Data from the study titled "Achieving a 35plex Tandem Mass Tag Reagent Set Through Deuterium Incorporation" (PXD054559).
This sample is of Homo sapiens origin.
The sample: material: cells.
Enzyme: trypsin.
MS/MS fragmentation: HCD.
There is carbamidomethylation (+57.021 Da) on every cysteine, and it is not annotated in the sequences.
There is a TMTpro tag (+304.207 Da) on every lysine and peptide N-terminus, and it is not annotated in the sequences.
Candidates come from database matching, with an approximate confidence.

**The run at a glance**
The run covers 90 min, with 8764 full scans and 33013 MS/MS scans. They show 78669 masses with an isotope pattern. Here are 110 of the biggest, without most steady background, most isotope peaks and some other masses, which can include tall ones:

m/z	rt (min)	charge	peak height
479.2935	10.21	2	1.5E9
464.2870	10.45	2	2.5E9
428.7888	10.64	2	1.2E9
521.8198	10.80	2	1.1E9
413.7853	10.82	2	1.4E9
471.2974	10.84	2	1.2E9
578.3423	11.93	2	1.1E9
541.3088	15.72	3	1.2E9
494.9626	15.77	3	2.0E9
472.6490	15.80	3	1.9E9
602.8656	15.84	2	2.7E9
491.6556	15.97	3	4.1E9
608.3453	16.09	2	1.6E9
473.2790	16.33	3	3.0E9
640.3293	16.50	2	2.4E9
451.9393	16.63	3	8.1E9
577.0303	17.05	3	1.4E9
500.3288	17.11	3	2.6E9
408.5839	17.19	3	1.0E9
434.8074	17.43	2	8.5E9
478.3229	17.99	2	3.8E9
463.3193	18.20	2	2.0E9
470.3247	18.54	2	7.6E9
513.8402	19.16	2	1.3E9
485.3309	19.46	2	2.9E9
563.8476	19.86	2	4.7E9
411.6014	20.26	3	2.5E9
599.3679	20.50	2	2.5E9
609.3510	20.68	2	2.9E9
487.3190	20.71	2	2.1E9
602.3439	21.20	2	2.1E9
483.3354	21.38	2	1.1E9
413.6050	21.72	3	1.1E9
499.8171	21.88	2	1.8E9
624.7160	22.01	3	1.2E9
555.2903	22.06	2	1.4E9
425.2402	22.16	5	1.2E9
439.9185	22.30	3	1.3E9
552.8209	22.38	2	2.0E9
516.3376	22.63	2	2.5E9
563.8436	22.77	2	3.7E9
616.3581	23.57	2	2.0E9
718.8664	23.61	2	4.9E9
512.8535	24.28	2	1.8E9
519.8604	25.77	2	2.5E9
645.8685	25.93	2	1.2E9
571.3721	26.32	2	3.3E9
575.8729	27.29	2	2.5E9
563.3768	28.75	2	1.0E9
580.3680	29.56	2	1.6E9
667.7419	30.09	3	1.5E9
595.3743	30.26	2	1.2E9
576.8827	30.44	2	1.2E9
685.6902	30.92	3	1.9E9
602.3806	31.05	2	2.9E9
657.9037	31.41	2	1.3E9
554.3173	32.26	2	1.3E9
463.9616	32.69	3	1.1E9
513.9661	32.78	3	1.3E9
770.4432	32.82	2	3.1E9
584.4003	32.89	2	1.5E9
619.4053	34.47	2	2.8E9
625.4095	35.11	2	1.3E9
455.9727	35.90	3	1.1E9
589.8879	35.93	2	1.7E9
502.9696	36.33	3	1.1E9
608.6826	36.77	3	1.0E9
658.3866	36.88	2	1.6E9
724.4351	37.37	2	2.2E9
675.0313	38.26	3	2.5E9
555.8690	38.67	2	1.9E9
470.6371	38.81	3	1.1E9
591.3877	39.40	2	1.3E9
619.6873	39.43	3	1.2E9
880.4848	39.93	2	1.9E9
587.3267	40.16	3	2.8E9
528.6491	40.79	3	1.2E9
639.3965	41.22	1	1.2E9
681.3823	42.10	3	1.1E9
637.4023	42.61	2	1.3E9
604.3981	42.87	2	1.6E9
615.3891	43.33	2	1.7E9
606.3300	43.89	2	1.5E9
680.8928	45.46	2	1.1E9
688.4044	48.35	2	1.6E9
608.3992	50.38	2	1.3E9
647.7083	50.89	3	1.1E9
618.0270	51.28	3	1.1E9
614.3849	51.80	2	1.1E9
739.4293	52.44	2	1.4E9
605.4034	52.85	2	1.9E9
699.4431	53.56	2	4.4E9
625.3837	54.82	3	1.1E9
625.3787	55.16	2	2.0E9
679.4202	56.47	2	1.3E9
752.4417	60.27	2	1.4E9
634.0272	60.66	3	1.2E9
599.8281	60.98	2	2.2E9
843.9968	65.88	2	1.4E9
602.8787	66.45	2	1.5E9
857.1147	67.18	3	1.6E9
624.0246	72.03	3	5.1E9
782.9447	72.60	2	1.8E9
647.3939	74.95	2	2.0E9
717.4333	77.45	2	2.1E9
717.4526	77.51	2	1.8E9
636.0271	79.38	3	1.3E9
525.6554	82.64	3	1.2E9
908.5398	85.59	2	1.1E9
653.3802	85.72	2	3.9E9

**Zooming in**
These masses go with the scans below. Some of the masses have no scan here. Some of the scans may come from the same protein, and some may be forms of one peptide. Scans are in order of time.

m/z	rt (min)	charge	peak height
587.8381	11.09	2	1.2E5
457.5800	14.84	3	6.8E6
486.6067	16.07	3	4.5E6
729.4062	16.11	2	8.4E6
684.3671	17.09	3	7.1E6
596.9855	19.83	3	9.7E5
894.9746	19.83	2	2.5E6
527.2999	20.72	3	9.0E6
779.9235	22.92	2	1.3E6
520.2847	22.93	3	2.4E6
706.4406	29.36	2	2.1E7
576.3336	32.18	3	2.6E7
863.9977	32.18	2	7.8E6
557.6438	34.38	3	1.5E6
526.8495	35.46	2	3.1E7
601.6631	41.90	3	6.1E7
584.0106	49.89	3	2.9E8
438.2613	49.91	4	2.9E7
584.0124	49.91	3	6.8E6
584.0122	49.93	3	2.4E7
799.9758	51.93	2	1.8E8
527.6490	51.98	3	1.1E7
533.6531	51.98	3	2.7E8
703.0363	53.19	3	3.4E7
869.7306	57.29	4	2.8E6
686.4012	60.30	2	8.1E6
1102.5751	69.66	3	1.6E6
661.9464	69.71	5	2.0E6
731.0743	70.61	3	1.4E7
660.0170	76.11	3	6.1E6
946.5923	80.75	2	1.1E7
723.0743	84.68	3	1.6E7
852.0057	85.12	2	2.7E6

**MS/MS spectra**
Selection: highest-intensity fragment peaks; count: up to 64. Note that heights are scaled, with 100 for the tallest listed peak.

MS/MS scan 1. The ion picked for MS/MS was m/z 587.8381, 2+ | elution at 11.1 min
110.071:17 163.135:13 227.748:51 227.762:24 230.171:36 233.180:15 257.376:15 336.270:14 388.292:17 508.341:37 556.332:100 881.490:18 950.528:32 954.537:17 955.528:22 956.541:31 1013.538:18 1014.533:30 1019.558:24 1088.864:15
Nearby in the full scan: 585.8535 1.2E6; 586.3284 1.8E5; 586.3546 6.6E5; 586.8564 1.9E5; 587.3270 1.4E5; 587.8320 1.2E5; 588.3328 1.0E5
Ion assignments: no ion series assigned
Leading candidate: no reliable match

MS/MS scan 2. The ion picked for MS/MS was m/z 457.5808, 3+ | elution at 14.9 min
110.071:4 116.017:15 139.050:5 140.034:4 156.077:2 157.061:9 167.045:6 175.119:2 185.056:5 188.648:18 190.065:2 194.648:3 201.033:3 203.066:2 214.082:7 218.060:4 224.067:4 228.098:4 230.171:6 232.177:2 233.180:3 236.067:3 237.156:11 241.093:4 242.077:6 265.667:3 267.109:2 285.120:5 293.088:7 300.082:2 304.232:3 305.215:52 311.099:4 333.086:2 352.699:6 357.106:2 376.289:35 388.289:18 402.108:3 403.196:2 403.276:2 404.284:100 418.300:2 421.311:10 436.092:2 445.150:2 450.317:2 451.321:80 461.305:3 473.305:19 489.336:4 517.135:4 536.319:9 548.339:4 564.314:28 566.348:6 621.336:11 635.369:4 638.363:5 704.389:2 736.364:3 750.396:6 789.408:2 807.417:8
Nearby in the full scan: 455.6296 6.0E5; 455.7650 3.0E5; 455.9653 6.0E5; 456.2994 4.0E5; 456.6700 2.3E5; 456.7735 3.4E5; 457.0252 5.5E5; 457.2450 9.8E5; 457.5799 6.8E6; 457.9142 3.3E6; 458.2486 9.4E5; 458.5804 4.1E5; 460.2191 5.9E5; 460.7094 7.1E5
Ion assignments:
| m/z | ion |
|---|---|
| 451.321 | y1 +K |
| 566.348 | y2 +D |
| 635.369 | y3 +S(-18.01) |
| 750.396 | y4 +D |
| 807.417 | y5 +G |
| 404.284 | b1 +V |
| 564.314 | b2 +C |
| 621.336 | b3 +G |
| 736.364 | b4 +D |
| 548.339 | y2-H2O |
| 789.408 | y5-H2O |
| 376.289 | a1 |
| 536.319 | a2 |
| 157.061 | internal DS(-18.01)-CO |
| 167.045 | internal DS(-18.01)-H2O |
| 185.056 | internal DS(-18.01) |
| 190.065 | internal CG-CO |
| 218.060 | internal CG |
| 224.067 | internal GDS(-18.01)-H2O |
| 242.077 | internal GDS(-18.01) |
| 300.082 | internal DS(-18.01)D |
| 333.086 | internal CGD |
| 357.106 | internal GDS(-18.01)D |
| 402.108 | internal CGDS(-18.01) |
| 305.215 | tag ion |
Leading candidate: VCGDS(-18.01)DK, 0.85
From: T-complex protein 1 subunit zeta (CCT6A, P40227)

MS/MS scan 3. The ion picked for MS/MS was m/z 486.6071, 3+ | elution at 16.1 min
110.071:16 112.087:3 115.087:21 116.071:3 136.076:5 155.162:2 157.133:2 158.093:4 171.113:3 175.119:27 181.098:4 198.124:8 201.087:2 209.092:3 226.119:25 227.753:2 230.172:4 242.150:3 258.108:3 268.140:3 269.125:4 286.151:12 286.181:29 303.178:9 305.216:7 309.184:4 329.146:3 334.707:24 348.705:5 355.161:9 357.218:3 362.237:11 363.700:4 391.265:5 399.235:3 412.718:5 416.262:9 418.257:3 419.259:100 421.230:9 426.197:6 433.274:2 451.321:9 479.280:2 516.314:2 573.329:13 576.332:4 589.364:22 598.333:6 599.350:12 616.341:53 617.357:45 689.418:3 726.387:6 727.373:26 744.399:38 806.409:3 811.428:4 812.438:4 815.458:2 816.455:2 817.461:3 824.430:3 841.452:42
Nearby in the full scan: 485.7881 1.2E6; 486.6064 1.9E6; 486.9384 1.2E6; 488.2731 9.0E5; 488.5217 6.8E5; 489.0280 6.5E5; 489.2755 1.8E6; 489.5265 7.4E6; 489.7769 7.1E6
Ion assignments:
| m/z | ion |
|---|---|
| 175.119 | y1 +R |
| 303.178 | y2 +Q |
| 416.262 | y3 +I |
| 616.341 | y5 +EA |
| 744.399 | y6 +Q |
| 841.452 | y7 +P |
| 421.230 | y7++ |
| 362.237 | b1 +G |
| 419.259 | b2 +G |
| 516.314 | b3 +P |
| 617.357 | b4 +T |
| 158.093 | y1-NH3 |
| 286.151 | y2-NH3 |
| 399.235 | y3-NH3 |
| 598.333 | y5-H2O |
| 726.387 | y6-H2O |
| 727.373 | y6-NH3 |
| 363.700 | y6-H2O++ |
| 824.430 | y7-NH3 |
| 412.718 | y7-NH3++ |
| 599.350 | b4-H2O |
| 391.265 | a2 |
| 589.364 | a4 |
| 198.124 | internal PQ-CO |
| 201.087 | internal EA |
| 226.119 | internal PQ |
| 242.150 | internal IQ |
| 258.108 | internal QE |
| 329.146 | internal QEA |
| 355.161 | internal PQE |
| 426.197 | internal PQEA |
| 112.087 | imm(R-NH3) |
| 305.216 | tag ion |
Leading candidate: GGPTPQEAIQR, 0.99
From: Charged multivesicular body protein 4b (CHMP4B, Q9H444)

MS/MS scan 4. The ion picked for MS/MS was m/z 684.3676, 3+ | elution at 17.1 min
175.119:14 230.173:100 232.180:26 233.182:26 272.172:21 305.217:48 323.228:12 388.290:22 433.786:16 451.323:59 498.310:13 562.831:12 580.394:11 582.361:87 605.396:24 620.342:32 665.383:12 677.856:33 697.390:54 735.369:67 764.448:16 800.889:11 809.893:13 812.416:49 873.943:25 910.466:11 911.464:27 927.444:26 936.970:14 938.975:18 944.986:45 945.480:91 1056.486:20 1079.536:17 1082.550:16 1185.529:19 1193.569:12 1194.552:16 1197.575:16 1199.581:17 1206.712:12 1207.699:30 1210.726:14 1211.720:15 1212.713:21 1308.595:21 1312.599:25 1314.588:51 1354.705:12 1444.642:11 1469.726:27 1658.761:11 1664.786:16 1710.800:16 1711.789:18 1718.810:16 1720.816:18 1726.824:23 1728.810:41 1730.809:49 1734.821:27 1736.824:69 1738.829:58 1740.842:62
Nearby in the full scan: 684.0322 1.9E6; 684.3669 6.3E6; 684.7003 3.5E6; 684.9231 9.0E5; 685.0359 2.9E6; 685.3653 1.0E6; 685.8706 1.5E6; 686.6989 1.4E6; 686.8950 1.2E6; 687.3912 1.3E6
Ion assignments:
| m/z | ion |
|---|---|
| 451.323 | y1 +K |
| 582.361 | y2 +M |
| 697.390 | y3 +D |
| 812.416 | y4 +D |
| 927.444 | y5 +D |
| 1056.486 | y6 +E |
| 1185.529 | y7 +E |
| 1314.588 | y8 +E |
| 433.786 | b2++ +KE |
| 498.310 | b3++ +E |
| 562.831 | b4++ +E |
| 620.342 | b5++ +D |
| 1354.705 | b6 +D |
| 677.856 | b6++ |
| 1469.726 | b7 +D |
| 735.369 | b7++ |
| 800.889 | b8++ +M |
| 305.217 | tag ion |
Leading candidate: KEEEDDDMK, 0.99
From: Charged multivesicular body protein 4b (CHMP4B, Q9H444)

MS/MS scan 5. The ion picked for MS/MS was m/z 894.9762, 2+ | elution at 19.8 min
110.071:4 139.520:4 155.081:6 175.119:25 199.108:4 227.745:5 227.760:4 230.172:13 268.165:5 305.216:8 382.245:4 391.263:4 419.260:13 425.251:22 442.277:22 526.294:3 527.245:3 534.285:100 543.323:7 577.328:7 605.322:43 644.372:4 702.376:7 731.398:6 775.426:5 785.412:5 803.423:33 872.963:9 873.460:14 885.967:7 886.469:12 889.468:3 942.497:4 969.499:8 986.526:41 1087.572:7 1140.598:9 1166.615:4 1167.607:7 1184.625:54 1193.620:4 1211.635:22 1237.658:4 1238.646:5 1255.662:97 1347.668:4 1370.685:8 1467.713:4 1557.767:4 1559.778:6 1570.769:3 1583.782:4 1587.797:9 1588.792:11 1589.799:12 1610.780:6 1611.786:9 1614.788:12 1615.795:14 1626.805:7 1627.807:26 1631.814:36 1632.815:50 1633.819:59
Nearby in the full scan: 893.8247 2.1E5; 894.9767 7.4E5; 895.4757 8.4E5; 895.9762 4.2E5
Ion assignments:
| m/z | ion |
|---|---|
| 175.119 | y1 +R |
| 442.277 | y4 +PGL |
| 543.323 | y5 +T |
| 644.372 | y6 +T |
| 731.398 | y7 +S |
| 889.468 | y9 +GT |
| 986.526 | y10 +P |
| 1087.572 | y11 +T |
| 1184.625 | y12 +P |
| 1255.662 | y13 +A |
| 1370.685 | y14 +D |
| 419.260 | b1 +N |
| 534.285 | b2 +D |
| 605.322 | b3 +A |
| 702.376 | b4 +P |
| 803.423 | b5 +T |
| 1347.668 | b11 |
| 425.251 | y4-NH3 |
| 526.294 | y5-NH3 |
| 969.499 | y10-NH3 |
| 1166.615 | y12-H2O |
| 1167.607 | y12-NH3 |
| 1237.658 | y13-H2O |
| 1238.646 | y13-NH3 |
| 785.412 | b5-H2O |
| 391.263 | a1 |
| 577.328 | a3 |
| 775.426 | a5 |
| 885.967 | prec-H2O++ |
| 886.469 | prec-NH3++ |
| 155.081 | internal PG |
| 199.108 | internal PT |
| 268.165 | internal PGL |
| 305.216 | tag ion |
Leading candidate: NDAPTPGTSTTPGLR, 0.99
From: Transducin-like enhancer protein 3 (TLE3, Q04726)

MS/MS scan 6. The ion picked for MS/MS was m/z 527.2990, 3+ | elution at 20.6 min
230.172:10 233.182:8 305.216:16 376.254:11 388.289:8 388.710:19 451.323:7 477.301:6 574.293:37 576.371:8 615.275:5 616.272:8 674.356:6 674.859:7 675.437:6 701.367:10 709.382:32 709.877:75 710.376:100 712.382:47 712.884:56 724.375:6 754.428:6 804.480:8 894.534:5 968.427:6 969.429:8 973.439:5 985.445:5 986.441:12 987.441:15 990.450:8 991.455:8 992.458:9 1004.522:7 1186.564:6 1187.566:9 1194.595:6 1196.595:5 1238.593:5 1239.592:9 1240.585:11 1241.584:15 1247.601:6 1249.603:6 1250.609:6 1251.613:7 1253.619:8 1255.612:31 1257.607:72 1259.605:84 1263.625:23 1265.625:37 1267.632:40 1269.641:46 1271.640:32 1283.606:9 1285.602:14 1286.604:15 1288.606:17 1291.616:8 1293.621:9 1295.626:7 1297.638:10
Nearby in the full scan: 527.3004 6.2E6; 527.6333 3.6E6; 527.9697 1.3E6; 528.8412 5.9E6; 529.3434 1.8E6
Ion assignments:
| m/z | ion |
|---|---|
| 451.323 | y1 +K |
| 388.710 | y4++ +SSE(+21.98) |
| 1004.522 | y6 +VE |
| 376.254 | b1 +A |
| 477.301 | b2 +T |
| 576.371 | b3 +V |
| 675.437 | b4 +V |
| 804.480 | b5 +E |
| 305.216 | tag ion |
Leading candidate: ATVVESSEK, carrying a sodium ion in place of a proton (+21.982 Da) at an undetermined site, 0.40
From: 14-3-3 protein gamma (YWHAG, P61981), if the peptide is right

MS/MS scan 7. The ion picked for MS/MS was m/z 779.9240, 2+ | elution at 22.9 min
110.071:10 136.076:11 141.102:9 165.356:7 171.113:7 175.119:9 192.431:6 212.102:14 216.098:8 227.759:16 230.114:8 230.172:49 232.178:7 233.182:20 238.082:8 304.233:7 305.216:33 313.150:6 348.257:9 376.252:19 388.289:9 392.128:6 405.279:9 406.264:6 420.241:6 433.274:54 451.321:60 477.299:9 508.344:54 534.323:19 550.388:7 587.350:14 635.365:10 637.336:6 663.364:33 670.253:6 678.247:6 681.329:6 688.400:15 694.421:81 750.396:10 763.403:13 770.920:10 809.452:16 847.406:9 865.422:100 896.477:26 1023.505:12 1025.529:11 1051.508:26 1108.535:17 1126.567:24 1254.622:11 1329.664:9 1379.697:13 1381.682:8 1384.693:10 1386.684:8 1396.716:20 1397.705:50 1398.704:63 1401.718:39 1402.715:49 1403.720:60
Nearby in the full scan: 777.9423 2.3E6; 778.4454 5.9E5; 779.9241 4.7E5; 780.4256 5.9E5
Ion assignments:
| m/z | ion |
|---|---|
| 451.321 | y1 +K |
| 508.344 | y2 +G |
| 694.421 | y3 +W |
| 809.452 | y4 +D |
| 896.477 | y5 +S |
| 1025.529 | y6 +E |
| 1126.567 | y7 +T |
| 433.274 | b1 +Q |
| 534.323 | b2 +T |
| 663.364 | b3 +E |
| 750.396 | b4 +S |
| 865.422 | b5 +D |
| 1051.508 | b6 +W |
| 1108.535 | b7 +G |
| 847.406 | b5-H2O |
| 405.279 | a1 |
| 635.365 | a3 |
| 1023.505 | a6 |
| 770.920 | prec-H2O++ |
| 305.216 | tag ion |
Leading candidate: QTESDWGK, 0.99
From: Cyclin-dependent kinase 12 (CDK12, Q9NYV4)

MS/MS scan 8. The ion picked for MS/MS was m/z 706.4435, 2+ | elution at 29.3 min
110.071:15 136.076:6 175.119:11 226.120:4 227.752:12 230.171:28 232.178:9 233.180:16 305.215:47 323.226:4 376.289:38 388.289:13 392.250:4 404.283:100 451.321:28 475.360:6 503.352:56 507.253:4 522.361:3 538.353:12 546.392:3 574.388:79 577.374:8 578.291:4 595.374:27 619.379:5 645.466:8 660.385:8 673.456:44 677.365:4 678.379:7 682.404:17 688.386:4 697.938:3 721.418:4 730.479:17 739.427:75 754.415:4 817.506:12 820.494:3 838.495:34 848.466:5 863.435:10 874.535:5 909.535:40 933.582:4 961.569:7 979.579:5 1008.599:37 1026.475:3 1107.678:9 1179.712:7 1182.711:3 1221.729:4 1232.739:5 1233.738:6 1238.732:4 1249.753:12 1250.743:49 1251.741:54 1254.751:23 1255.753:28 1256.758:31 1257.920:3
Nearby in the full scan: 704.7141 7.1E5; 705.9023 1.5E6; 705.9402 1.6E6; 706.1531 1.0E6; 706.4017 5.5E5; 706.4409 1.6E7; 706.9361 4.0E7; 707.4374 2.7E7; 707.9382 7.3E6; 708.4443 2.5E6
Ion assignments:
| m/z | ion |
|---|---|
| 451.321 | y1 +K |
| 538.353 | y2 +S |
| 595.374 | y3 +G |
| 682.404 | y4 +S |
| 739.427 | y5 +G |
| 838.495 | y6 +V |
| 909.535 | y7 +A |
| 1008.599 | y8 +V |
| 404.283 | b1 +V |
| 503.352 | b2 +V |
| 574.388 | b3 +A |
| 673.456 | b4 +V |
| 730.479 | b5 +G |
| 817.506 | b6 +S |
| 874.535 | b7 +G |
| 961.569 | b8 +S |
| 721.418 | y5-H2O |
| 376.289 | a1 |
| 475.360 | a2 |
| 546.392 | a3 |
| 645.466 | a4 |
| 305.215 | tag ion |
Leading candidate: VVAVGSGSK, 0.99
From: 10 kDa heat shock protein, mitochondrial (HSPE1, P61604)

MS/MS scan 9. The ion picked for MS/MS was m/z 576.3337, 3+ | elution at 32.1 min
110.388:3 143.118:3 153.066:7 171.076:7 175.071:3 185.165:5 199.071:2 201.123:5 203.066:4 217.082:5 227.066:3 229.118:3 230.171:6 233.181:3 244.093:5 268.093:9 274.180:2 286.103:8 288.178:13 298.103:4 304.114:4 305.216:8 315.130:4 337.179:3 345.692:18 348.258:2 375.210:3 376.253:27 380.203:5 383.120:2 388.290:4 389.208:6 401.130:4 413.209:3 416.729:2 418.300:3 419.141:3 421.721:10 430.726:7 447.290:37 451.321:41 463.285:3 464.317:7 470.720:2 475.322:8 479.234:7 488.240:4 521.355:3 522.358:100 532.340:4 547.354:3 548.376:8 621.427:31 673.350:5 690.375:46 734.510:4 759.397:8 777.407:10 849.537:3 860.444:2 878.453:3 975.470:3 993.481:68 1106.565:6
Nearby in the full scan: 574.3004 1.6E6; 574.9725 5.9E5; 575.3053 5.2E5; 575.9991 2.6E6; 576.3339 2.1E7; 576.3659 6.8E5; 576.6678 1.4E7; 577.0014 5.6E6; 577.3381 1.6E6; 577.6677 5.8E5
Ion assignments:
| m/z | ion |
|---|---|
| 451.321 | y1 +K |
| 522.358 | y2 +A |
| 621.427 | y3 +V |
| 734.510 | y4 +L |
| 849.537 | y5 +D |
| 376.253 | b1 +A |
| 447.290 | b2 +A |
| 690.375 | b4 +QD |
| 777.407 | b5 +S |
| 878.453 | b6 +T |
| 993.481 | b7 +D |
| 1106.565 | b8 +L |
| 673.350 | b4-NH3 |
| 759.397 | b5-H2O |
| 860.444 | b6-H2O |
| 975.470 | b7-H2O |
| 348.258 | a1 |
| 547.354 | a3 |
| 175.071 | internal DS-CO |
| 199.071 | internal TD-H2O |
| 201.123 | internal DL-CO |
| 203.066 | internal DS |
| 217.082 | internal TD |
| 229.118 | internal DL |
| 244.093 | internal QD |
| 286.103 | internal DST-H2O |
| 304.114 | internal DST |
| 315.130 | internal AQD |
| 419.141 | internal DSTD |
| 305.216 | tag ion |
Leading candidate: AAQDSTDLVAK, 0.99
From: T-complex protein 1 subunit alpha (TCP1, P17987)

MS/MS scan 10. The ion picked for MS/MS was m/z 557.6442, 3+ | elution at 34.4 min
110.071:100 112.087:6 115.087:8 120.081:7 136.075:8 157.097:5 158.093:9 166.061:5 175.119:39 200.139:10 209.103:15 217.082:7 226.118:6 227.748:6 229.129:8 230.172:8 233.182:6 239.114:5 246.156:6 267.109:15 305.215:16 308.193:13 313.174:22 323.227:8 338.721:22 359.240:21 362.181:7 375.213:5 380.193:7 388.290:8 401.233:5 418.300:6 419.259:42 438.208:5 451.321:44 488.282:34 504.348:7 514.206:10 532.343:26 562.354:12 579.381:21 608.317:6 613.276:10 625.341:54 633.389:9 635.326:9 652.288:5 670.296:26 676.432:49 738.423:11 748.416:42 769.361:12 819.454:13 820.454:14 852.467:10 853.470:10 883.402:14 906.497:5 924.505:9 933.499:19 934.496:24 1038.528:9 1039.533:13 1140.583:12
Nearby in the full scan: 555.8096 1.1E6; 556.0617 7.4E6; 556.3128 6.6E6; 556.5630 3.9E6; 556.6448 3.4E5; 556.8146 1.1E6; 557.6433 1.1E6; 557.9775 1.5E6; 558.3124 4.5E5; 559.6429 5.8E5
Ion assignments:
| m/z | ion |
|---|---|
| 175.119 | y1 +R |
| 246.156 | y2 +A |
| 359.240 | y3 +L |
| 488.282 | y4 +E |
| 625.341 | y5 +H |
| 313.174 | y5++ |
| 738.423 | y6 +I |
| 852.467 | y7 +N |
| 1038.528 | y9 +DA |
| 419.259 | b1 +N |
| 532.343 | b2 +L |
| 633.389 | b3 +T |
| 748.416 | b4 +D |
| 819.454 | b5 +A |
| 933.499 | b6 +N |
| 158.093 | y1-NH3 |
| 229.129 | y2-NH3 |
| 608.317 | y5-NH3 |
| 504.348 | a2 |
| 217.082 | internal TD |
| 239.114 | internal HE-CO |
| 267.109 | internal HE |
| 362.181 | internal IHE-H2O |
| 380.193 | internal IHE |
| 110.071 | imm(H) |
| 112.087 | imm(R-NH3) |
| 305.215 | tag ion |
| 853.470 | y7 isotope |
Leading candidate: NLTDANIHELAR, 0.99
From: Vacuolar protein sorting-associated protein 4A (VPS4A, Q9UN37)

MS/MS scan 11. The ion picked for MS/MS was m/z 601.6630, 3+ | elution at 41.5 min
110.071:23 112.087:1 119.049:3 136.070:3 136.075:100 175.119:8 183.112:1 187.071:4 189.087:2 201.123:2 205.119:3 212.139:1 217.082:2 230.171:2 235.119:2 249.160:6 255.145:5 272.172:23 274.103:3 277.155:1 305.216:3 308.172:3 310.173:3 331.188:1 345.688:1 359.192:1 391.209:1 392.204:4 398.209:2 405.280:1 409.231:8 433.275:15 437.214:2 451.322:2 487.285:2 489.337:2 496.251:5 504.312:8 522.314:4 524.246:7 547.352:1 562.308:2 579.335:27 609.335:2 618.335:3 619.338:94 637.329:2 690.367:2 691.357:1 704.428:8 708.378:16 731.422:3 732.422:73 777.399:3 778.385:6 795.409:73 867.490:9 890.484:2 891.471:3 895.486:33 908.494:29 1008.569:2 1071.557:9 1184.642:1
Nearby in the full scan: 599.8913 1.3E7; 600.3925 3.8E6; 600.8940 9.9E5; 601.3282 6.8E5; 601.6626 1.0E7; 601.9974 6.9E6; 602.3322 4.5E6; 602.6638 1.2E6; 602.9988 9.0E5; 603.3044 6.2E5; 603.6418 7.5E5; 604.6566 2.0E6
Ion assignments:
| m/z | ion |
|---|---|
| 175.119 | y1 +R |
| 272.172 | y2 +P |
| 409.231 | y3 +H |
| 205.119 | y3++ |
| 522.314 | y4 +L |
| 579.335 | y5 +G |
| 708.378 | y6 +E |
| 795.409 | y7 +S |
| 398.209 | y7++ |
| 908.494 | y8 +I |
| 1071.557 | y9 +Y |
| 1184.642 | y10 +L |
| 433.275 | b1 +Q |
| 504.312 | b2 +A |
| 619.338 | b3 +D |
| 732.422 | b4 +L |
| 895.486 | b5 +Y |
| 1008.569 | b6 +I |
| 255.145 | y2-NH3 |
| 392.204 | y3-NH3 |
| 562.308 | y5-NH3 |
| 690.367 | y6-H2O |
| 691.357 | y6-NH3 |
| 345.688 | y6-H2O++ |
| 777.399 | y7-H2O |
| 778.385 | y7-NH3 |
| 890.484 | y8-H2O |
| 891.471 | y8-NH3 |
| 487.285 | b2-NH3 |
| 405.280 | a1 |
| 704.428 | a4 |
| 867.490 | a5 |
| 183.112 | internal IS-H2O |
| 187.071 | internal AD |
| 189.087 | internal SE-CO |
| 201.123 | internal IS |
| 217.082 | internal SE |
| 235.119 | internal HP |
| 249.160 | internal LY-CO |
| 274.103 | internal SEG |
| 277.155 | internal LY |
| 308.172 | internal GLH |
| 437.214 | internal EGLH |
| 110.071 | imm(H) |
| 112.087 | imm(R-NH3) |
| 136.075 | imm(Y) |
| 305.216 | tag ion |
Leading candidate: QADLYISEGLHPR, 0.99
From: T-complex protein 1 subunit zeta (CCT6A, P40227) (or a close relative)

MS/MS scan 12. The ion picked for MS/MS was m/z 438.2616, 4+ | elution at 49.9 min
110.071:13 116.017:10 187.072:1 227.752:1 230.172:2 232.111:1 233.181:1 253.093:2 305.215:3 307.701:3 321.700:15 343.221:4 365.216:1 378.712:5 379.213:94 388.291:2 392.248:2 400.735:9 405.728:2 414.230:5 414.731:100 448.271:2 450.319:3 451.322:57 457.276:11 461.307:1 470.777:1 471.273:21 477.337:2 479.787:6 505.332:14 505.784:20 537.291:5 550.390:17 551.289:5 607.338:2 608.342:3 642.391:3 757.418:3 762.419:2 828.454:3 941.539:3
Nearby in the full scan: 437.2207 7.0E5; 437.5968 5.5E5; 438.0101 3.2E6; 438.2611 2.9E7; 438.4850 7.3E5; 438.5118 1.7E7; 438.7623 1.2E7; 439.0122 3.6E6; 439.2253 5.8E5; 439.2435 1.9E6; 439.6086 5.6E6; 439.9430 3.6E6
Ion assignments:
| m/z | ion |
|---|---|
| 451.322 | y1 +K |
| 550.390 | y2 +V |
| 392.248 | b1 +S |
| 505.332 | b2 +L |
| 642.391 | b3 +H |
| 321.700 | b3++ |
| 757.418 | b4 +D |
| 379.213 | b4++ |
| 828.454 | b5 +A |
| 414.731 | b5++ |
| 941.539 | b6 +L |
| 471.273 | b6++ |
| 551.289 | b7++ +C |
| 405.728 | b5-H2O++ |
| 477.337 | a2 |
| 187.072 | internal DA |
| 253.093 | internal HD |
| 110.071 | imm(H) |
| 305.215 | tag ion |
Leading candidate: SLHDALCVVK, 0.99
From: T-complex protein 1 subunit alpha (TCP1, P17987)

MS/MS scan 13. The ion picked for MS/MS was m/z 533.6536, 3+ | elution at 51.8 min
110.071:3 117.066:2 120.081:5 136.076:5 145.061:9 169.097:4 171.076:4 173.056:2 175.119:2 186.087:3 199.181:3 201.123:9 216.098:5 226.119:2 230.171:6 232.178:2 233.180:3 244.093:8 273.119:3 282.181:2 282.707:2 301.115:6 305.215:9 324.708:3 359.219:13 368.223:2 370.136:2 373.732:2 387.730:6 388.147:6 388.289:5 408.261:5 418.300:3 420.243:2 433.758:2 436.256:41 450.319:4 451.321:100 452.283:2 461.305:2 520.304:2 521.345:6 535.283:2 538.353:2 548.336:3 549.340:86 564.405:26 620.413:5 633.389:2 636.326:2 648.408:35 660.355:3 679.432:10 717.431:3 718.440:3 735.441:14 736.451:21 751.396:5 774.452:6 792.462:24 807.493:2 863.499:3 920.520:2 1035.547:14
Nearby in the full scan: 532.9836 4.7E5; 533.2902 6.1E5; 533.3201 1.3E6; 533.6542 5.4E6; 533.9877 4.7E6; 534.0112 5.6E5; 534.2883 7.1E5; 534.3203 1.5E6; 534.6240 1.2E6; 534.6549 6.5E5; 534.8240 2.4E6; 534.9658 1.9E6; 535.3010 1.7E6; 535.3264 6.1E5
Ion assignments:
| m/z | ion |
|---|---|
| 451.321 | y1 +K |
| 564.405 | y2 +I |
| 282.707 | y2++ |
| 679.432 | y3 +D |
| 736.451 | y4 +G |
| 807.493 | y5 +A |
| 436.256 | b1 +M |
| 549.340 | b2 +L |
| 648.408 | b3 +V |
| 735.441 | b4 +S |
| 792.462 | b5 +G |
| 863.499 | b6 +A |
| 920.520 | b7 +G |
| 1035.547 | b8 +D |
| 718.440 | y4-H2O |
| 717.431 | b4-H2O |
| 774.452 | b5-H2O |
| 408.261 | a1 |
| 521.345 | a2 |
| 620.413 | a3 |
| 117.066 | internal SG-CO |
| 145.061 | internal SG |
| 173.056 | internal GD |
| 186.087 | internal GAG |
| 216.098 | internal SGA |
| 244.093 | internal AGD |
| 273.119 | internal SGAG |
| 301.115 | internal GAGD |
| 305.215 | tag ion |
Leading candidate: MLVSGAGDIK, 0.99
From: T-complex protein 1 subunit zeta (CCT6A, P40227) (or a close relative)

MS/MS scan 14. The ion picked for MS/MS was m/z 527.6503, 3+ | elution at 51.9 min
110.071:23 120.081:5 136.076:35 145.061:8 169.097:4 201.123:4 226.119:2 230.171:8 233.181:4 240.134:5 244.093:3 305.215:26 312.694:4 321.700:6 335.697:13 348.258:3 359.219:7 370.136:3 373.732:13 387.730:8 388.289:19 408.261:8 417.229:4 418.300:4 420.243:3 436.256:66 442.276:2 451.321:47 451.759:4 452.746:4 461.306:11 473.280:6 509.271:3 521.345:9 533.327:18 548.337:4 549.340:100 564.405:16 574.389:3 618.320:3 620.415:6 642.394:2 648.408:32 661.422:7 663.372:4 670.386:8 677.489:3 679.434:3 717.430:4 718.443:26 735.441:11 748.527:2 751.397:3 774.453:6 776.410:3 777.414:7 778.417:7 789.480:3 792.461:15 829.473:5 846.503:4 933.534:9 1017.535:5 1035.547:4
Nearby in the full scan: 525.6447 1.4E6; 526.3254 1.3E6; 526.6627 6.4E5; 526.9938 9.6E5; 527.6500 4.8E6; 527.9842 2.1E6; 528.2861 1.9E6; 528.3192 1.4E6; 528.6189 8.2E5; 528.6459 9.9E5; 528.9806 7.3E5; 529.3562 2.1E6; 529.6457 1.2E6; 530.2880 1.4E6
Compared with scan 13, this peptide measures about 18.01 Da lighter. Recurring here: scan 13's b1, b2, b3, b4, b5, y1 and y2. Moved by the same mass: that scan's b8 to 1017.535, y3 to 661.422, y4 to 718.443, y5 to 789.480.
Ion assignments:
| m/z | ion |
|---|---|
| 451.321 | y1 +K |
| 564.405 | y2 +I |
| 661.422 | y3 +D(-18.01) |
| 718.443 | y4 +G |
| 789.480 | y5 +A |
| 846.503 | y6 +G |
| 933.534 | y7 +S |
| 436.256 | b1 +M |
| 549.340 | b2 +L |
| 648.408 | b3 +V |
| 735.441 | b4 +S |
| 792.461 | b5 +G |
| 1017.535 | b8 +AGD(-18.01) |
| 829.473 | y6-NH3 |
| 717.430 | b4-H2O |
| 774.453 | b5-H2O |
| 408.261 | a1 |
| 521.345 | a2 |
| 620.415 | a3 |
| 145.061 | internal SG |
| 305.215 | tag ion |
Leading candidate: MLVSGAGD(-18.01)IK, 0.80
From: T-complex protein 1 subunit zeta (CCT6A, P40227) (or a close relative), if the peptide is right

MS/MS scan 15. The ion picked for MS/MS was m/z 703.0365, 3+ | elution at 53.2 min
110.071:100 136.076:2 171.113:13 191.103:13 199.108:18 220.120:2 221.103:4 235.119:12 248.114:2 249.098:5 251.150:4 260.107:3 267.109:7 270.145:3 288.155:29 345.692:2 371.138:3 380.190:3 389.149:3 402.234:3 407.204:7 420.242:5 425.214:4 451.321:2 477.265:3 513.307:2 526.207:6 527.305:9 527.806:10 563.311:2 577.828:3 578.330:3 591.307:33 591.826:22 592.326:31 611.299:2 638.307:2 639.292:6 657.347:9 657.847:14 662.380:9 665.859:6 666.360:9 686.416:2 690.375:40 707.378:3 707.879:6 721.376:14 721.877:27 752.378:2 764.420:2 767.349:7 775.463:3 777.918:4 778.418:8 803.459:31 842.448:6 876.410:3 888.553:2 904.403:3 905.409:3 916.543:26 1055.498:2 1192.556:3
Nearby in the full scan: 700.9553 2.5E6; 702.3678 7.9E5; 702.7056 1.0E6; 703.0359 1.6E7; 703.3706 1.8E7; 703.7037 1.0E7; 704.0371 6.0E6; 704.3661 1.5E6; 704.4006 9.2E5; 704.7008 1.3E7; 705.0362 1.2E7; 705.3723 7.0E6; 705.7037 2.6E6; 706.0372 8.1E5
Ion assignments:
| m/z | ion |
|---|---|
| 191.103 | y2 +TA |
| 288.155 | y3 +P |
| 425.214 | y4 +H |
| 666.360 | y6 +IQ |
| 420.242 | b1 +D |
| 477.265 | b2 +G |
| 591.307 | b3 +N |
| 690.375 | b4 +V |
| 803.459 | b5 +L |
| 916.543 | b6 +L |
| 527.305 | b7++ +H |
| 591.826 | b8++ +E |
| 657.347 | b9++ +M |
| 721.376 | b10++ +Q |
| 777.918 | b11++ +I |
| 270.145 | y3-H2O |
| 407.204 | y4-H2O |
| 563.311 | a3 |
| 662.380 | a4 |
| 775.463 | a5 |
| 888.553 | a6 |
| 171.113 | internal PT-CO |
| 199.108 | internal PT |
| 235.119 | internal HP |
| 249.098 | internal HE-H2O |
| 251.150 | internal LH |
| 260.107 | internal MQ |
| 267.109 | internal HE |
| 371.138 | internal EMQ-H2O |
| 380.190 | internal LHE |
| 389.149 | internal EMQ |
| 526.207 | internal HEMQ |
| 110.071 | imm(H) |
| 527.806 | b7++ isotope |
| 592.326 | b8++ isotope |
| 657.847 | b9++ isotope |
| 778.418 | b11++ isotope |
Leading candidate: DGNVLLHEMQIQHPTA, 0.99
From: T-complex protein 1 subunit zeta (CCT6A, P40227)

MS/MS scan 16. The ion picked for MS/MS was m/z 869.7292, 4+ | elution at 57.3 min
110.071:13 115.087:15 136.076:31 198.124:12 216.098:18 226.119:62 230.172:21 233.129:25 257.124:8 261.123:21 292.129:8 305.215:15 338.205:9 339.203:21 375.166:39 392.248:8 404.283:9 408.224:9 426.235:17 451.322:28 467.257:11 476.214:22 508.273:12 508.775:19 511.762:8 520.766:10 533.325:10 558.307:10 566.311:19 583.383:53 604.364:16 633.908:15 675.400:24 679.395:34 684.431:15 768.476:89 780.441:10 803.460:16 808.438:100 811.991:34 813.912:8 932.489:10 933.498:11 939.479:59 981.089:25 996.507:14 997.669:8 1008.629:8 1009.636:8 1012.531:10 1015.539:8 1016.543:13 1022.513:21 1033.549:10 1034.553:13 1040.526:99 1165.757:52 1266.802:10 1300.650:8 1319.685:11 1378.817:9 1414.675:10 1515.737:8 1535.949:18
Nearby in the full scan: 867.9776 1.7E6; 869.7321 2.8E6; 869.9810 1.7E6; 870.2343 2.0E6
Ion assignments:
| m/z | ion |
|---|---|
| 451.322 | y1 +K |
| 997.669 | y3 +NK |
| 1165.757 | y5 +PA |
| 583.383 | y5++ |
| 1266.802 | y6 +T |
| 633.908 | y6++ |
| 684.431 | y7++ +T |
| 1535.949 | y9 +PA |
| 768.476 | y9++ |
| 811.991 | y10++ +S |
| 981.089 | y13++ +PQL |
| 780.441 | y16+++ +YNT |
| 392.248 | b1 +S |
| 566.311 | b3 +SS |
| 679.395 | b4 +L |
| 808.438 | b5 +E |
| 939.479 | b6 +M |
| 1040.526 | b7 +T |
| 1300.650 | b9 +PY |
| 1414.675 | b10 +N |
| 1515.737 | b11 +T |
| 1022.513 | b7-H2O |
| 1012.531 | a7 |
| 198.124 | internal PQ-CO |
| 216.098 | internal NT |
| 226.119 | internal PQ |
| 233.129 | internal PY-CO |
| 261.123 | internal PY |
| 339.203 | internal PQL |
| 375.166 | internal PYN |
| 426.235 | internal PQLS |
| 476.214 | internal TPYN |
| 136.076 | imm(Y) |
| 305.215 | tag ion |
Leading candidate: SSSLEMTPYNTPQLSPATTPANKK, 0.99
From: GTPase-activating protein and VPS9 domain-containing protein 1 (GAPVD1, Q14C86)

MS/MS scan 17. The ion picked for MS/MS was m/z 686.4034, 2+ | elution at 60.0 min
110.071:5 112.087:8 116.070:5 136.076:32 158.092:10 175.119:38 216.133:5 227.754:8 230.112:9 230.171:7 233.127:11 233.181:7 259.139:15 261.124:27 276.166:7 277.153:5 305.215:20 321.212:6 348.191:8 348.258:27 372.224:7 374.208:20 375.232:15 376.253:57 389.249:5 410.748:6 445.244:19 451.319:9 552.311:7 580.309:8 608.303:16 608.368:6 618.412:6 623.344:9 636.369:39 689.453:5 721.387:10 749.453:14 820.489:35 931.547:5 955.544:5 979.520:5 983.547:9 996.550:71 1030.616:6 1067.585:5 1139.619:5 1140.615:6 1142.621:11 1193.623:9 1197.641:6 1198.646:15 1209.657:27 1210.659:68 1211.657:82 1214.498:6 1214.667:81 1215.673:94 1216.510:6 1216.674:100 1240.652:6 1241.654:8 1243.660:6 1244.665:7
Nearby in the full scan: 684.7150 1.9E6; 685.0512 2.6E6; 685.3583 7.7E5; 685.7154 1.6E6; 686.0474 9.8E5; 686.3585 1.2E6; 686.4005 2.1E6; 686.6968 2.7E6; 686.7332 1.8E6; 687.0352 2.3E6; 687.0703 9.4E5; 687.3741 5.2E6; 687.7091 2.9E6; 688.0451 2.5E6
Ion assignments:
| m/z | ion |
|---|---|
| 175.119 | y1 +R |
| 276.166 | y2 +T |
| 389.249 | y3 +L |
| 552.311 | y4 +Y |
| 623.344 | y5 +A |
| 996.550 | y8 +PYI |
| 376.253 | b1 +A |
| 636.369 | b3 +PY |
| 749.453 | b4 +I |
| 820.489 | b5 +A |
| 983.547 | b6 +Y |
| 158.092 | y1-NH3 |
| 259.139 | y2-NH3 |
| 372.224 | y3-NH3 |
| 979.520 | y8-NH3 |
| 348.258 | a1 |
| 608.368 | a3 |
| 348.191 | internal YIA |
| 374.208 | internal PYI |
| 445.244 | internal PYIA |
| 608.303 | internal PYIAY |
| 721.387 | internal PYIAYL |
| 112.087 | imm(R-NH3) |
| 136.076 | imm(Y) |
| 305.215 | tag ion |
Leading candidate: APYIAYLTR, 0.99
From: GTPase-activating protein and VPS9 domain-containing protein 1 (GAPVD1, Q14C86)

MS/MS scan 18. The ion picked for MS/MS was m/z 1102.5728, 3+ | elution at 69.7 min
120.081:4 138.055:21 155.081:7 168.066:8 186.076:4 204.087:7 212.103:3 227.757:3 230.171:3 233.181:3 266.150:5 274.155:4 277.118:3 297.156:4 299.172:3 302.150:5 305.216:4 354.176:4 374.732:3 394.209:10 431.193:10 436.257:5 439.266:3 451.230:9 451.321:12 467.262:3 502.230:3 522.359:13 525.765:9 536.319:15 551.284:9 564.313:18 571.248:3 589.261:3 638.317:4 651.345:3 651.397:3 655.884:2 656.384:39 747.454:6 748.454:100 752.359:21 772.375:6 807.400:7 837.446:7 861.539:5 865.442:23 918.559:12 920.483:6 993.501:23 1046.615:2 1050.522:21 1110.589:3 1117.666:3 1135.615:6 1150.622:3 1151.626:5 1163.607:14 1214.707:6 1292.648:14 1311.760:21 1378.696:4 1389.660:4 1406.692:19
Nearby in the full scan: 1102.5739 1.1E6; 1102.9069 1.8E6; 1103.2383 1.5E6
Ion assignments:
| m/z | ion |
|---|---|
| 451.321 | y1 +K |
| 522.359 | y2 +A |
| 651.397 | y3 +E |
| 748.454 | y4 +P |
| 374.732 | y4++ |
| 861.539 | y5 +I |
| 918.559 | y6 +G |
| 1046.615 | y7 +Q |
| 1117.666 | y8 +A |
| 1214.707 | y9 +P |
| 1311.760 | y10 +P |
| 656.384 | y10++ |
| 436.257 | b1 +M |
| 551.284 | b2 +D |
| 638.317 | b3 +S |
| 752.359 | b4 +N |
| 865.442 | b5 +I |
| 993.501 | b6 +Q |
| 1050.522 | b7 +G |
| 1163.607 | b8 +I |
| 1292.648 | b9 +E |
| 1406.692 | b10 +N |
| 1389.660 | b10-NH3 |
| 837.446 | a5 |
| 1135.615 | a8 |
| 1378.696 | a10 |
| 155.081 | internal PG |
| 212.103 | internal NP |
| 266.150 | internal PPA |
| 277.118 | internal FE |
| 297.156 | internal PAQ |
| 299.172 | internal IQG |
| 302.150 | internal PGF |
| 354.176 | internal PAQG |
| 394.209 | internal PPAQ |
| 431.193 | internal PGFE |
| 451.230 | internal PPAQG |
| 467.262 | internal PAQGI |
| 502.230 | internal PGFEA |
| 564.313 | internal PPAQGI |
| 589.261 | internal PGFEAS |
| 120.081 | imm(F) |
| 305.216 | tag ion |
Leading candidate: MDSNIQGIENPGFEASPPAQGIPEAK, 0.99
From: V-type immunoglobulin domain-containing suppressor of T-cell activation (VSIR, Q9H7M9)

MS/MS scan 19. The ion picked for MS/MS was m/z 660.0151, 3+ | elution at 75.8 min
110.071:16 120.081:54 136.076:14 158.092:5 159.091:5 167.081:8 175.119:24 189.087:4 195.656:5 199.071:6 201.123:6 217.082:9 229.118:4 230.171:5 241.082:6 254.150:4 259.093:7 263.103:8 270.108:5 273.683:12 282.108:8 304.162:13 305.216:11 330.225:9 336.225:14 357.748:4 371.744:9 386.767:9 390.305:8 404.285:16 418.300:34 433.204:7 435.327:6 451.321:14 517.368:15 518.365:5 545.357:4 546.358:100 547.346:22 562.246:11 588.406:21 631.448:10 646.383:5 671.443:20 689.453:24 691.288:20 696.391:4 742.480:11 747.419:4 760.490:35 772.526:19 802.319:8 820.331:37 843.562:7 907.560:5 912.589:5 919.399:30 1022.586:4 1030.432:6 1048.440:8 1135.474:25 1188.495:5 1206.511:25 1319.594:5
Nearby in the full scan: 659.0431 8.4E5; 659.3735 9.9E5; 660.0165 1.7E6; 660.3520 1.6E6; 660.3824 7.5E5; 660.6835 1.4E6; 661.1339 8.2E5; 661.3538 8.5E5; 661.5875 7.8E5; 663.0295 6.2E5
Ion assignments:
| m/z | ion |
|---|---|
| 175.119 | y1 +R |
| 304.162 | y2 +E |
| 433.204 | y3 +E |
| 562.246 | y4 +E |
| 691.288 | y5 +E |
| 820.331 | y6 +E |
| 919.399 | y7 +V |
| 1048.440 | y8 +E |
| 1135.474 | y9 +S |
| 1206.511 | y10 +A |
| 1319.594 | y11 +L |
| 418.300 | b1 +I |
| 546.358 | b2 +Q |
| 772.526 | b4 +IL |
| 843.562 | b5 +A |
| 158.092 | y1-NH3 |
| 802.319 | y6-H2O |
| 1030.432 | y8-H2O |
| 1188.495 | y10-H2O |
| 912.589 | b6-H2O |
| 390.305 | a1 |
| 518.365 | a2 |
| 631.448 | a3 |
| 189.087 | internal SE-CO |
| 199.071 | internal SE-H2O |
| 201.123 | internal EV-CO |
| 217.082 | internal SE |
| 229.118 | internal EV |
| 241.082 | internal EE-H2O |
| 259.093 | internal EE |
| 305.216 | tag ion |
Leading candidate: IQILASEVEEEEER, 0.99
From: Centromere protein Q (CENPQ, Q7L2Z9)

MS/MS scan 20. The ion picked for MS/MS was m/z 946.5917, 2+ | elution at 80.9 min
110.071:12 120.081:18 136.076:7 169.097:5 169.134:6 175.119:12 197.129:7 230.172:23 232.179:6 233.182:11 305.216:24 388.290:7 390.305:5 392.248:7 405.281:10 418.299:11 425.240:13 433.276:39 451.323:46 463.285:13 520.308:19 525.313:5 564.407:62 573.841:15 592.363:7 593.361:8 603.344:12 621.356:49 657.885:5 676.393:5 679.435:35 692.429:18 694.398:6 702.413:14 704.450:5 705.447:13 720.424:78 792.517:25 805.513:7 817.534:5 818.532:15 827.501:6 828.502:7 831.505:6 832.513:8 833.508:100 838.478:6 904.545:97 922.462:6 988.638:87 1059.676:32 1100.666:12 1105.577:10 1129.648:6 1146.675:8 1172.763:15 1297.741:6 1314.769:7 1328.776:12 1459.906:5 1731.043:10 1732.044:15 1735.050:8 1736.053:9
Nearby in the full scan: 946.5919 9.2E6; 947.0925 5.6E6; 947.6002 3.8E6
Ion assignments:
| m/z | ion |
|---|---|
| 451.323 | y1 +K |
| 564.407 | y2 +L |
| 679.435 | y3 +D |
| 792.517 | y4 +I |
| 988.638 | y6 +PV |
| 1059.676 | y7 +A |
| 1172.763 | y8 +L |
| 1459.906 | y11 +STV |
| 433.276 | b1 +Q |
| 520.308 | b2 +S |
| 621.356 | b3 +T |
| 720.424 | b4 +V |
| 833.508 | b5 +L |
| 904.545 | b6 +A |
| 1100.666 | b8 +PV |
| 1328.776 | b10 +ID |
| 603.344 | b3-H2O |
| 702.413 | b4-H2O |
| 405.281 | a1 |
| 593.361 | a3 |
| 692.429 | a4 |
| 805.513 | a5 |
| 169.097 | internal AP |
| 169.134 | internal PV-CO |
| 197.129 | internal PV |
| 425.240 | internal PVID |
| 305.216 | tag ion |
Leading candidate: QSTVLAPVIDLK, 0.99
From: Splicing factor 45 (RBM17, Q96I25)

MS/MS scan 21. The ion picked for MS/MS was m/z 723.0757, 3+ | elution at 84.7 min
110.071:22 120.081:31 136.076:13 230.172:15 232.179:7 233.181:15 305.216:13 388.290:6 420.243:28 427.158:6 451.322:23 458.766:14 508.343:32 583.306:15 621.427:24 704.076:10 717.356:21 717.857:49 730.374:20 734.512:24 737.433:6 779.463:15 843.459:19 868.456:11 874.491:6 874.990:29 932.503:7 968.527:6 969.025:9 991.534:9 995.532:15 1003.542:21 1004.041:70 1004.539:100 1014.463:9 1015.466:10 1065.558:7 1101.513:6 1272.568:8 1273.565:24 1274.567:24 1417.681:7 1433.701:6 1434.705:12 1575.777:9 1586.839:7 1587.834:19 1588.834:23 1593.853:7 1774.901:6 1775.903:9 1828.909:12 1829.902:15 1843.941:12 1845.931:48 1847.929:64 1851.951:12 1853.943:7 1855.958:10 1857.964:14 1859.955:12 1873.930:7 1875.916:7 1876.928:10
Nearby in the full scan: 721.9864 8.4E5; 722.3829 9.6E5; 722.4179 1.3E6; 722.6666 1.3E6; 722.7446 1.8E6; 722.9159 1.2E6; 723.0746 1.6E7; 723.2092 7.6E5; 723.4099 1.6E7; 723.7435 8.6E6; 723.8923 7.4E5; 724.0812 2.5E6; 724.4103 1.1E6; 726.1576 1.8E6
Ion assignments:
| m/z | ion |
|---|---|
| 451.322 | y1 +K |
| 508.343 | y2 +G |
| 621.427 | y3 +L |
| 734.512 | y4 +I |
| 874.491 | y12++ |
| 420.243 | b1 +D |
| 583.306 | b2 +Y |
| 730.374 | b3 +F |
| 843.459 | b4 +L |
| 1433.701 | b9 |
| 717.356 | b9++ |
| 120.081 | imm(F) |
| 136.076 | imm(Y) |
| 305.216 | tag ion |
Leading candidate: DYFLFRDGDILGK, 0.99
From: 10 kDa heat shock protein, mitochondrial (HSPE1, P61604)

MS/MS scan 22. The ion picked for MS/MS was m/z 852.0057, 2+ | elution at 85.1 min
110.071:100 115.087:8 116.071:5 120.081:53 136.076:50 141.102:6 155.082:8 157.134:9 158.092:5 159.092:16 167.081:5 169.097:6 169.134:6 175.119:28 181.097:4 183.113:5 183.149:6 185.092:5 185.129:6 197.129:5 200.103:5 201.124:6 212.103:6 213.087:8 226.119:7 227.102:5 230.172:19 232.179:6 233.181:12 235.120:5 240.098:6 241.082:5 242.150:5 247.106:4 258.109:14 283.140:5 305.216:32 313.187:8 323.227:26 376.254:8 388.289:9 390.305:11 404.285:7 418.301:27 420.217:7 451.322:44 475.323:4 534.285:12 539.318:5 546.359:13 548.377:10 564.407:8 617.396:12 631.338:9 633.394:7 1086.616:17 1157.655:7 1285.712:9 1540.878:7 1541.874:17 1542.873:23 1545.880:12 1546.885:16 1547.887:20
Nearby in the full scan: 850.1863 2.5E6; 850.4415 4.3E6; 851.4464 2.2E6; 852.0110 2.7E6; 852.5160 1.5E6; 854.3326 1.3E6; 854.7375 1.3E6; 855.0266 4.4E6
Ion assignments:
| m/z | ion |
|---|---|
| 175.119 | y1 +R |
| 420.217 | y4 +SSA |
| 1086.616 | y10 |
| 1157.655 | y11 +A |
| 1285.712 | y12 +Q |
| 418.301 | b1 +L |
| 546.359 | b2 +Q |
| 617.396 | b3 +A |
| 158.092 | y1-NH3 |
| 390.305 | a1 |
| 305.216 | tag ion |
Leading candidate: LQAPLTLLESSAR, 0.90
From: Leucine-rich repeat protein 1 (LRR1, Q96L50)

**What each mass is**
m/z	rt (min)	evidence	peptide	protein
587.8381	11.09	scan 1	unlabelled	-
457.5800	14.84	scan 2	VCGDS(-18.01)DK	CCT6A
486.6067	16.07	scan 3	GGPTPQEAIQR	CHMP4B
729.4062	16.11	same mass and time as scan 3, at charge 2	GGPTPQEAIQR	CHMP4B
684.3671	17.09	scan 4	KEEEDDDMK	CHMP4B
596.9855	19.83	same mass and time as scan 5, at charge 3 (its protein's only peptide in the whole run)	NDAPTPGTSTTPGLR	TLE3 (rests on one peptide)
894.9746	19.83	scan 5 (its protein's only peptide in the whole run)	NDAPTPGTSTTPGLR	TLE3 (rests on one peptide)
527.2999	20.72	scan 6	ATVVESSEK, carrying a sodium ion in place of a proton (+21.982 Da) at an undetermined site (only a guess)	YWHAG, if the peptide is right
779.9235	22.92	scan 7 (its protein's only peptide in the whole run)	QTESDWGK	CDK12 (rests on one peptide)
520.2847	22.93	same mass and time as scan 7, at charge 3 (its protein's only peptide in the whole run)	QTESDWGK	CDK12 (rests on one peptide)
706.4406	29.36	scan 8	VVAVGSGSK	HSPE1
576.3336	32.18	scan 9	AAQDSTDLVAK	TCP1
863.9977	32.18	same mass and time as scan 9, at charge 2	AAQDSTDLVAK	TCP1
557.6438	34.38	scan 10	NLTDANIHELAR	VPS4A
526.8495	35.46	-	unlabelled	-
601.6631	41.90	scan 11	QADLYISEGLHPR	CCT6A (or a close relative)
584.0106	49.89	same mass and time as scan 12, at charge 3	SLHDALCVVK	TCP1
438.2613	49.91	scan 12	SLHDALCVVK	TCP1
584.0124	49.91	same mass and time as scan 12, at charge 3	SLHDALCVVK	TCP1
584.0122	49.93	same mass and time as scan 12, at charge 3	SLHDALCVVK	TCP1
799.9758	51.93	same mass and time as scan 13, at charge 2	MLVSGAGDIK	CCT6A (or a close relative)
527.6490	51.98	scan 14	MLVSGAGD(-18.01)IK (uncertain)	CCT6A (or a close relative), if the peptide is right
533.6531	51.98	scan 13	MLVSGAGDIK	CCT6A (or a close relative)
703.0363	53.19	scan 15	DGNVLLHEMQIQHPTA	CCT6A
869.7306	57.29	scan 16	SSSLEMTPYNTPQLSPATTPANKK	GAPVD1
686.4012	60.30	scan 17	APYIAYLTR	GAPVD1
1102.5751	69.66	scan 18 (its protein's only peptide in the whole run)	MDSNIQGIENPGFEASPPAQGIPEAK	VSIR (rests on one peptide)
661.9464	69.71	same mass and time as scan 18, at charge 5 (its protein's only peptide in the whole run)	MDSNIQGIENPGFEASPPAQGIPEAK	VSIR (rests on one peptide)
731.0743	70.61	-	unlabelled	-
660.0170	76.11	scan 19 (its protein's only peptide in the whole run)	IQILASEVEEEEER	CENPQ (rests on one peptide)
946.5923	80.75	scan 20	QSTVLAPVIDLK	RBM17
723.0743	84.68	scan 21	DYFLFRDGDILGK	HSPE1
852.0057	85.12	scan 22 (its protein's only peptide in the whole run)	LQAPLTLLESSAR	LRR1 (rests on one peptide)

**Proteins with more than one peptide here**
- Scans 2, 11, 13 and 15: 4 peptides of T-complex protein 1 subunit zeta (CCT6A, P40227). These scans cover residues 46-55, 59-74, 105-117 and 281-287 of its 531 residues. 2 of the peptides could also come from a close relative. Scan 14 may belong here too.
- Scans 3 and 4: 2 peptides of Charged multivesicular body protein 4b (CHMP4B, Q9H444). These scans cover residues 18-28 and 207-215 of its 224 residues.
- Scans 8 and 21: 2 peptides of 10 kDa heat shock protein, mitochondrial (HSPE1, P61604). These scans cover residues 46-54 and 87-99 of its 102 residues.
- Scans 9 and 12: 2 peptides of T-complex protein 1 subunit alpha (TCP1, P17987). These scans cover residues 391-400 and 456-466 of its 556 residues.
- Scans 16 and 17: 2 peptides of GTPase-activating protein and VPS9 domain-containing protein 1 (GAPVD1, Q14C86). These scans cover residues 452-475 and 1211-1219 of its 1478 residues.